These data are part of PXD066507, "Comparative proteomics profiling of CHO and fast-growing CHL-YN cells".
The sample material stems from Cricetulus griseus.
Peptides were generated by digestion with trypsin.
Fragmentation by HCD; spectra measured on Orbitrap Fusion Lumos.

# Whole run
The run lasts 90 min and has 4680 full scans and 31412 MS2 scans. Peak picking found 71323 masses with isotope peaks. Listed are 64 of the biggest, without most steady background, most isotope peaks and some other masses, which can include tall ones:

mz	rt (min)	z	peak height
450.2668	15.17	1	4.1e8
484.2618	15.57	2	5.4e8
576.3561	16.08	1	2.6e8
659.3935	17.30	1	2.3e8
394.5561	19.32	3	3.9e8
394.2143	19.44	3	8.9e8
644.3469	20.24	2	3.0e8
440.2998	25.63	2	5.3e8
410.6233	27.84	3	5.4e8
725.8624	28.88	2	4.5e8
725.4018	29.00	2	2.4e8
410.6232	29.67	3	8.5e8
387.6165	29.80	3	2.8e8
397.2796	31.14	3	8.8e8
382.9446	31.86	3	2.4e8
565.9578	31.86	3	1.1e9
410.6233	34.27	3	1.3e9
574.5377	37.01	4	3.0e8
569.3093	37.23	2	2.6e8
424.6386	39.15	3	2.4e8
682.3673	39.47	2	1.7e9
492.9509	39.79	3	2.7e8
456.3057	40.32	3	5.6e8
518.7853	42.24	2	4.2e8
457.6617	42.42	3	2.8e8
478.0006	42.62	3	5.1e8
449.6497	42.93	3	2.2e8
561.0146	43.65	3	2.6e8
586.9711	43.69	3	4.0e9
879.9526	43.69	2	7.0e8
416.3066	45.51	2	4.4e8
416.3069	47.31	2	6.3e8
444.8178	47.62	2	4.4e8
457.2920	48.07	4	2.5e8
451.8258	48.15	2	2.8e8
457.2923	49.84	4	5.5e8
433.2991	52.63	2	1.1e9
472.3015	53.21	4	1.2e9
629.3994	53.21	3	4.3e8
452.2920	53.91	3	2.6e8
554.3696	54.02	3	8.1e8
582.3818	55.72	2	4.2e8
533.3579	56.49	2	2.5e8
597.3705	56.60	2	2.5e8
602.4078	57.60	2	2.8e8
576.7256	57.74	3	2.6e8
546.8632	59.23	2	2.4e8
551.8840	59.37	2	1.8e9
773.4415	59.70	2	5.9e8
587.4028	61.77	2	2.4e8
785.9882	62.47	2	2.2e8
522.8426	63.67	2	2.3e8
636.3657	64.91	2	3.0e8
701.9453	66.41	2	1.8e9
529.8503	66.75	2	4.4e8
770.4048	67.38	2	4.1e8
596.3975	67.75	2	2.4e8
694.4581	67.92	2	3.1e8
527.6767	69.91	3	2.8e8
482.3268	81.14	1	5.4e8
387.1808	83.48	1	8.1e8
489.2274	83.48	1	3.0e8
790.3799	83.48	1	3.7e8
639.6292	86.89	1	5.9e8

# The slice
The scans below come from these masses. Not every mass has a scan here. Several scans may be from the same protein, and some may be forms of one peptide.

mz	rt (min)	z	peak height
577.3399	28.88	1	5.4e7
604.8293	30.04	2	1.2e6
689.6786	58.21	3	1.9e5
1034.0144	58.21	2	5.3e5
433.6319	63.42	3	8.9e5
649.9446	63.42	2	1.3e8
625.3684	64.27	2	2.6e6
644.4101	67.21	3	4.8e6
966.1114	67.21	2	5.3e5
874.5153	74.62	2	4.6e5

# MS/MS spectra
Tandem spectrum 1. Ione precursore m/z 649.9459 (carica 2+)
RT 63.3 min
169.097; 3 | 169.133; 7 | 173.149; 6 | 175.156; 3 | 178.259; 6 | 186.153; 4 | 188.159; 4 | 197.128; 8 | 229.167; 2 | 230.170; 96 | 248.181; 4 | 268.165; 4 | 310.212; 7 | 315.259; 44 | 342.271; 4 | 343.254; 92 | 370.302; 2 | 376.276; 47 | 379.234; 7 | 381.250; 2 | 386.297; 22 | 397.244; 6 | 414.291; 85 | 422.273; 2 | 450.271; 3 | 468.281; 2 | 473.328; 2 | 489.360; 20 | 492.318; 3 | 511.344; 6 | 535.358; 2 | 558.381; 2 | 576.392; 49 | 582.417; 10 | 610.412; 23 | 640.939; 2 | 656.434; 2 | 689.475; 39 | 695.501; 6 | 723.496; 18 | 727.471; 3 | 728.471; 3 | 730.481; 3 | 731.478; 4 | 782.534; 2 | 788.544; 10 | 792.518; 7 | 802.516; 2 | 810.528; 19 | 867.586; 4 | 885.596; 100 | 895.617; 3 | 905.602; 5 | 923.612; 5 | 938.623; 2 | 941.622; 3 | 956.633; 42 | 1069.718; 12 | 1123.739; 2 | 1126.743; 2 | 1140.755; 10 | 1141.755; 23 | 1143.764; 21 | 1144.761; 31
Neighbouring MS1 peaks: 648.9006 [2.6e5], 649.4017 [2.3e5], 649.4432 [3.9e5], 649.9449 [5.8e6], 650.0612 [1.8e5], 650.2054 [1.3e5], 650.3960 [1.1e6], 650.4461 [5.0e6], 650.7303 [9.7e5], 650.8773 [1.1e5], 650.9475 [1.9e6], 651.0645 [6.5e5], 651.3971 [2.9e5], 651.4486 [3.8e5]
Possible sequences:
1. [+229.1629]-LAPVLSIK[+229.1629] - secure
Protein: Transaldolase (TALDO1, Q8VI73)
What each peak is: 376.28 y1 +K[+229.1629], 489.36 y2 +I, 576.39 y3 +S, 689.48 y4 +L, 788.54 y5 +V, 885.60 y6 +P, 956.63 y7 +A, 343.25 b1 +[+229.1629]-L, 414.29 b2 +A, 511.34 b3 +P, 610.41 b4 +V, 723.50 b5 +L, 810.53 b6 +S, 923.61 b7 +I, 558.38 y3-H2O, 867.59 y6-H2O, 938.62 y7-H2O, 792.52 b6-H2O, 905.60 b7-H2O, 315.26 a1, 386.30 a2, 582.42 a4, 695.50 a5, 782.53 a6, 895.62 a7, 640.94 p-H2O(2+), 169.10 int. AP, 169.13 int. PV-CO, 197.13 int. PV, 268.17 int. APV, 310.21 int. PVL, 381.25 int. APVL, 397.24 int. PVLS, 230.17 whole tag

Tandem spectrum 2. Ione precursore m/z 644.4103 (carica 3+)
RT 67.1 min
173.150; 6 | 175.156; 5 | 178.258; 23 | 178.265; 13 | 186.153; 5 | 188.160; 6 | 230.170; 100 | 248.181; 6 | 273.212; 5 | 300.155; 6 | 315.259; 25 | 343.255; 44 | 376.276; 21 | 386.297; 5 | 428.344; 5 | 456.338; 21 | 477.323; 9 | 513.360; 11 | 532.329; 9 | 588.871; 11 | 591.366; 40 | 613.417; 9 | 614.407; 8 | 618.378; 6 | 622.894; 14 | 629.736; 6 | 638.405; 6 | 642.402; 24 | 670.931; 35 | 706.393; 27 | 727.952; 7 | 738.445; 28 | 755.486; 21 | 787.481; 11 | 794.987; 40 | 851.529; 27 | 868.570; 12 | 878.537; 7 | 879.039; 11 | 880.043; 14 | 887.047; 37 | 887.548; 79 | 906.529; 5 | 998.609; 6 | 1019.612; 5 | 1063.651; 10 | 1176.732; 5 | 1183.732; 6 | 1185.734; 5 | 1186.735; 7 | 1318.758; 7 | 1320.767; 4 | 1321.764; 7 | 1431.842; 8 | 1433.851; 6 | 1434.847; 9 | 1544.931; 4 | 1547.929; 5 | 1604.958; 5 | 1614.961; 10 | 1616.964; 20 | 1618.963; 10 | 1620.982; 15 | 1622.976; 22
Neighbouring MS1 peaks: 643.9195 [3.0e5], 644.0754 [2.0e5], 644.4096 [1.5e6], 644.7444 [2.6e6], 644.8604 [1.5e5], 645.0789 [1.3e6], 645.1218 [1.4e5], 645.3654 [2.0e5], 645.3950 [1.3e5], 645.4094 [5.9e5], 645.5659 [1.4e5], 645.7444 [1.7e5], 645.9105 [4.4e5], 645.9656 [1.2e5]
Possible sequences:
1. [+229.1629]-LLGELLK[+229.1629]DNTK[+229.1629] - secure
Protein: Transaldolase (TALDO1, Q8VI73)
What each peak is: 376.28 y1 +K[+229.1629], 477.32 y2 +T, 591.37 y3 +N, 706.39 y4 +D, 1063.65 y5 +K[+229.1629], 532.33 y5(2+), 1176.73 y6 +L, 588.87 y6(2+), 738.45 y9(2+) +GEL, 794.99 y10(2+) +L, 343.26 b1 +[+229.1629]-L, 456.34 b2 +L, 513.36 b3 +G, 642.40 b4 +E, 755.49 b5 +L, 868.57 b6 +L, 613.42 b7(2+) +K[+229.1629], 670.93 b8(2+) +D, 727.95 b9(2+) +N, 315.26 a1, 428.34 a2, 614.41 a4, 638.41 p-H2O(3+), 300.16 int. LGE, 230.17 whole tag

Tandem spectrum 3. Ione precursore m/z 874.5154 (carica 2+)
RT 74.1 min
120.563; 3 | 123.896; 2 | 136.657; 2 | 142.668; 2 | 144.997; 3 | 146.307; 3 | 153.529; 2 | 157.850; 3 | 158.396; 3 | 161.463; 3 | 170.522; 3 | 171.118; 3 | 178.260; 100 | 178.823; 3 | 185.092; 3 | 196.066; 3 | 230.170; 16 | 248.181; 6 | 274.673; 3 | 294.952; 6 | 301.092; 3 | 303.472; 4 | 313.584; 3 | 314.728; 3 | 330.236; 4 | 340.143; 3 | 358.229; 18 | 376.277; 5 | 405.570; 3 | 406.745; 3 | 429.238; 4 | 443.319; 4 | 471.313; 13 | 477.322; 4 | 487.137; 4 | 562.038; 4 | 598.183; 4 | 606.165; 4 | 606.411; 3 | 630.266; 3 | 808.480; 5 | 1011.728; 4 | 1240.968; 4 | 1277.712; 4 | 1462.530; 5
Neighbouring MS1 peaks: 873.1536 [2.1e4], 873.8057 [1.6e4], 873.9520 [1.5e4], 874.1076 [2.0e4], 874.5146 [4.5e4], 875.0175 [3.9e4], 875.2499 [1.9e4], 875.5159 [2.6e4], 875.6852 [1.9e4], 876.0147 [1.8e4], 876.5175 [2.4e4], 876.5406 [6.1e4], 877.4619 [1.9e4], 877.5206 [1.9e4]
Possible sequences:
1. [+229.1629]-QIPC[+57.0215]IVSMLTK[+229.1629] - favoured
Protein: Caspase-3 (CASP 3, C4PFX6), if the peptide is right
What each peak is: 376.28 y1 +K[+229.1629], 477.32 y2 +T, 808.48 y5 +SML, 1277.71 y9, 358.23 b1 +[+229.1629]-Q, 471.31 b2 +I, 330.24 a1, 443.32 a2, 230.17 whole tag

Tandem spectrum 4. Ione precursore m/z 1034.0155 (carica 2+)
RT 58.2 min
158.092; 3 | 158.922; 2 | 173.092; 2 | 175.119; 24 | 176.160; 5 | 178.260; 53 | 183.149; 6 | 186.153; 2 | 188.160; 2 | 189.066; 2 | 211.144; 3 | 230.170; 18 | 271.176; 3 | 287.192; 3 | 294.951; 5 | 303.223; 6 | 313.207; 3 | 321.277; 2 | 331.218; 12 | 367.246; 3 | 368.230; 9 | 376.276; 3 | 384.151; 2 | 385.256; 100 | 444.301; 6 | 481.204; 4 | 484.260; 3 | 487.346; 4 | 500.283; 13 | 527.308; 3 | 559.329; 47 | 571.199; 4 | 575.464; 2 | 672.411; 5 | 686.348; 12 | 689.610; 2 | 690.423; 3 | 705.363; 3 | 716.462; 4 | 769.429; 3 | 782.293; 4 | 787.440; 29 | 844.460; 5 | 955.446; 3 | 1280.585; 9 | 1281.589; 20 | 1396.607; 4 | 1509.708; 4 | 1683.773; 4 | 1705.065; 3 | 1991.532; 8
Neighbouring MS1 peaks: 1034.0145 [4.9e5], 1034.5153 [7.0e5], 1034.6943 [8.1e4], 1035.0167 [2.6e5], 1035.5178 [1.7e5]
Possible sequences:
1. [+229.1629]-TLDLN[+0.9840]GGPGGPGDADDPLR - probable
Protein: Anion exchange protein (Slc4a1, A0A8C2NAJ7)
What each peak is: 175.12 y1 +R, 385.26 y3 +PL, 500.28 y4 +D, 686.35 y6 +AD, 955.45 y9 +PGD, 1280.59 y14, 331.22 b1 +[+229.1629]-T, 444.30 b2 +L, 559.33 b3 +D, 672.41 b4 +L, 787.44 b5 +N[+0.9840], 844.46 b6 +G, 158.09 y1-NH3, 271.18 y2-NH3, 367.25 y3-H2O, 368.23 y3-NH3, 769.43 b5-H2O, 303.22 a1, 183.15 int. PL-CO, 211.14 int. PL, 481.20 int. PGGPGD, 571.20 int. PGDADD, 230.17 whole tag

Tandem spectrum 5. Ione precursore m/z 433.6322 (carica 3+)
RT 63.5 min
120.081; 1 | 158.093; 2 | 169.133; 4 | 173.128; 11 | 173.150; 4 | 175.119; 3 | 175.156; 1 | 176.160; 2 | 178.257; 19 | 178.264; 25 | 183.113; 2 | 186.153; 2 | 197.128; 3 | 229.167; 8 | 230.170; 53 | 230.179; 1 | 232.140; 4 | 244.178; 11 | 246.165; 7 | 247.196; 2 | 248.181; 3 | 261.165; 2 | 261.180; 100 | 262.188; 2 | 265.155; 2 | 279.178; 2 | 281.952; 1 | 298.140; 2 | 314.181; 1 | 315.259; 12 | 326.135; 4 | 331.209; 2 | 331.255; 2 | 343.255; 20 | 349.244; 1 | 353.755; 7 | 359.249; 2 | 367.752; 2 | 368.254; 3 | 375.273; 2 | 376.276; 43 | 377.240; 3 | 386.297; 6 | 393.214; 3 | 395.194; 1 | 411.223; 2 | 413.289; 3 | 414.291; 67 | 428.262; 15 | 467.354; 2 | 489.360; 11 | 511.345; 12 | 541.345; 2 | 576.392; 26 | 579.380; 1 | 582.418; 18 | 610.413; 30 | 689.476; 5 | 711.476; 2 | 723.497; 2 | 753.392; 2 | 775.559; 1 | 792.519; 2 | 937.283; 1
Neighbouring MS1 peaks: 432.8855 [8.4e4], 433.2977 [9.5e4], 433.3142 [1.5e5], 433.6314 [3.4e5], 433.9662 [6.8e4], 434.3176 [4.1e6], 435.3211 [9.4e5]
The same neutral mass as scan 1, at another charge and at about the same time. The peaks in common include scan 1's b2, b3, b4, b5, y1, y2, y3 and y4.
Possible sequences:
1. [+229.1629]-LAPVLSIK[+229.1629] - secure
Protein: Transaldolase (TALDO1, Q8VI73)
What each peak is: 376.28 y1 +K[+229.1629], 489.36 y2 +I, 576.39 y3 +S, 689.48 y4 +L, 343.26 b1 +[+229.1629]-L, 414.29 b2 +A, 511.35 b3 +P, 610.41 b4 +V, 723.50 b5 +L, 359.25 y1-NH3, 792.52 b6-H2O, 315.26 a1, 386.30 a2, 582.42 a4, 230.17 whole tag

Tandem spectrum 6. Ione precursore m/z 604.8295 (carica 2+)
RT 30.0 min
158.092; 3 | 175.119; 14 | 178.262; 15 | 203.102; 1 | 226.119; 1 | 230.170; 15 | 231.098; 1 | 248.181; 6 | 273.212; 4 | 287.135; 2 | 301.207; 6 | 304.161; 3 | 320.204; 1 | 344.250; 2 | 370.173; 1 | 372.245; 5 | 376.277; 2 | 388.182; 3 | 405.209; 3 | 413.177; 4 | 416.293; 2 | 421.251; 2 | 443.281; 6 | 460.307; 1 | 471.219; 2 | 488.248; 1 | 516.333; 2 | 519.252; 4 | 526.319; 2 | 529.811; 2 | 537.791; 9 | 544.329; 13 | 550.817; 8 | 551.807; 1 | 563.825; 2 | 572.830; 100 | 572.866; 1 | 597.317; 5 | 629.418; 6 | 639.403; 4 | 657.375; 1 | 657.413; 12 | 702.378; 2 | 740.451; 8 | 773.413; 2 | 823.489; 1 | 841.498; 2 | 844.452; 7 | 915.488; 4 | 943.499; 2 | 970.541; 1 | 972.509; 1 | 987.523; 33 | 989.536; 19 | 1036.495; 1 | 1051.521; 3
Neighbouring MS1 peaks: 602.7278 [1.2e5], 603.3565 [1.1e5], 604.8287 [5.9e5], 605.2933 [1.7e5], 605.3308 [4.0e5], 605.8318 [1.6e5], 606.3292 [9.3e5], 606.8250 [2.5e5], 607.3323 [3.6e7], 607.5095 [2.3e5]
Possible sequences:
1. [+229.1629]-AAATLM[+15.9949]TER - secure
Protein: Anion exchange protein (Slc4a1, A0A8C2NAJ7)
What each peak is: 175.12 y1 +R, 304.16 y2 +E, 405.21 y3 +T, 301.21 b1 +[+229.1629]-A, 372.25 b2 +A, 443.28 b3 +A, 544.33 b4 +T, 657.41 b5 +L, 158.09 y1-NH3, 287.14 y2-NH3, 388.18 y3-NH3, 488.25 y4-CH4SO, 702.38 y6-CH4SO, 773.41 y7-CH4SO, 844.45 y8-CH4SO, 526.32 b4-H2O, 639.40 b5-H2O, 740.45 b6-CH4SO, 841.50 b7-CH4SO, 970.54 b8-CH4SO, 273.21 a1, 344.25 a2, 516.33 a4, 629.42 a5, 572.83 p-CH4SO(2+), 230.17 whole tag

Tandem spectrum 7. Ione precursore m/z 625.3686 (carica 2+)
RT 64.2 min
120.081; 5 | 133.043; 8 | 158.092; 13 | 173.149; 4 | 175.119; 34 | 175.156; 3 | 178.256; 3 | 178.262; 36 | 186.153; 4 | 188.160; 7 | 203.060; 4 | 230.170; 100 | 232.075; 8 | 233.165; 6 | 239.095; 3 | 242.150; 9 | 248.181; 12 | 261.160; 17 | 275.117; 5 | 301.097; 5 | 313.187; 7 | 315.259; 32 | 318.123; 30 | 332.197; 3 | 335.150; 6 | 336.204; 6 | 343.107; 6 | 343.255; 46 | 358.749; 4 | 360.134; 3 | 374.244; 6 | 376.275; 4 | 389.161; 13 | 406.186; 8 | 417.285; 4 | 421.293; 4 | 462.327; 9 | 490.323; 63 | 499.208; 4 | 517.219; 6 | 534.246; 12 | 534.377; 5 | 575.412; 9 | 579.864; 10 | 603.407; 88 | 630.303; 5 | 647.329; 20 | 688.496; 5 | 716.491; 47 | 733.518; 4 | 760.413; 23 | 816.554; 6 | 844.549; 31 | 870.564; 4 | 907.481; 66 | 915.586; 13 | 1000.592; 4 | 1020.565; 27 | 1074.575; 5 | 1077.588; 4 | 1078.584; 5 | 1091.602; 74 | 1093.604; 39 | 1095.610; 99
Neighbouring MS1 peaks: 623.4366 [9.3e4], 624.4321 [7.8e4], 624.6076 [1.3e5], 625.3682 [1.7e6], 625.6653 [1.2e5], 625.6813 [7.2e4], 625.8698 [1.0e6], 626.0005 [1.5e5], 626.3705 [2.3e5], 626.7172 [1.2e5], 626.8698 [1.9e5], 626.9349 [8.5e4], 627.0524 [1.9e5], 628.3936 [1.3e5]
Possible sequences:
1. [+229.1629]-LFIIQAC[+57.0215]R - favoured
2. [+229.1629]-IFIIQAC[+57.0215]R - outside chance
These differ only by I and L, which have the same mass.
Protein: Caspase-3 (CASP 3, C4PFX6)
What each peak is, assuming the first: 175.12 y1 +R, 335.15 y2 +C[+57.0215], 406.19 y3 +A, 534.25 y4 +Q, 647.33 y5 +I, 760.41 y6 +I, 907.48 y7 +F, 343.26 b1 +[+229.1629]-L, 490.32 b2 +F, 603.41 b3 +I, 716.49 b4 +I, 844.55 b5 +Q, 915.59 b6 +A, 158.09 y1-NH3, 318.12 y2-NH3, 389.16 y3-NH3, 517.22 y4-NH3, 630.30 y5-NH3, 315.26 a1, 462.33 a2, 575.41 a3, 688.50 a4, 816.55 a5, 232.08 int. AC[+57.0215], 233.17 int. FI-CO, 242.15 int. IQ, 261.16 int. FI, 313.19 int. IQA, 360.13 int. QAC[+57.0215], 374.24 int. FII, 120.08 F immonium, 133.04 C(cam) immonium, 230.17 whole tag

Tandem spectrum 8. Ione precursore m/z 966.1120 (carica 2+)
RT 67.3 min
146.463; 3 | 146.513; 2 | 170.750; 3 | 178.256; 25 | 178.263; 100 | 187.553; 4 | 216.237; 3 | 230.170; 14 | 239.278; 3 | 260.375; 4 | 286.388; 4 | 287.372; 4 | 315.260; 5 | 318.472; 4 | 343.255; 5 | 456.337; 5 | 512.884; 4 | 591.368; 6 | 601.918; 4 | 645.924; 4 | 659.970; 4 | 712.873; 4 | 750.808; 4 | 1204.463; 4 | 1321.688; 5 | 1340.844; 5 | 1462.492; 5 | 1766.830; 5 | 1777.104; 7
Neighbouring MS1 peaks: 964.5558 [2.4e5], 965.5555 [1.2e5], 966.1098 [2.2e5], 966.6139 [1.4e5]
Same neutral mass as scan 2, in a different charge state and at about the same time. Recurring here: scan 2's b1, b2 and y3.
Possible sequences:
1. [+229.1629]-LLGELLK[+229.1629]DNTK[+229.1629] - probable
Protein: Transaldolase (TALDO1, Q8VI73)
What each peak is: 591.37 y3 +NTK[+229.1629], 343.26 b1 +[+229.1629]-L, 456.34 b2 +L, 1340.84 b8, 315.26 a1, 230.17 whole tag

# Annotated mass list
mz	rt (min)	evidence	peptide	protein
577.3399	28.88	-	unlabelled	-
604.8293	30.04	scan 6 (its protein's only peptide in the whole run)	[+229.1629]-AAATLM[+15.9949]TER	Slc4a1 (rests on one peptide)
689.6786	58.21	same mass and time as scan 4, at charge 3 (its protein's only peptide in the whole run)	[+229.1629]-TLDLN[+0.9840]GGPGGPGDADDPLR	Slc4a1 (rests on one peptide)
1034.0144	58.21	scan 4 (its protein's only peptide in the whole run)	[+229.1629]-TLDLN[+0.9840]GGPGGPGDADDPLR	Slc4a1 (rests on one peptide)
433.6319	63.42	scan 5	[+229.1629]-LAPVLSIK[+229.1629]	TALDO1
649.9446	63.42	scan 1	[+229.1629]-LAPVLSIK[+229.1629]	TALDO1
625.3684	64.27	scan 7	[+229.1629]-LFIIQAC[+57.0215]R (I or L uncertain)	CASP 3
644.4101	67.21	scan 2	[+229.1629]-LLGELLK[+229.1629]DNTK[+229.1629]	TALDO1
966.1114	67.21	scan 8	[+229.1629]-LLGELLK[+229.1629]DNTK[+229.1629]	TALDO1
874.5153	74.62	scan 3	[+229.1629]-QIPC[+57.0215]IVSMLTK[+229.1629] (uncertain)	CASP 3, if the peptide is right

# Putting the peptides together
- Scans 1, 2, 5 and 8: 2 peptides of Transaldolase (TALDO1, Q8VI73). These scans cover residues 259-277 of its 337 residues.
- Scans 4 and 6: 2 peptides of Anion exchange protein (Slc4a1, A0A8C2NAJ7). These scans cover residues 292-300 and 369-387 of its 919 residues.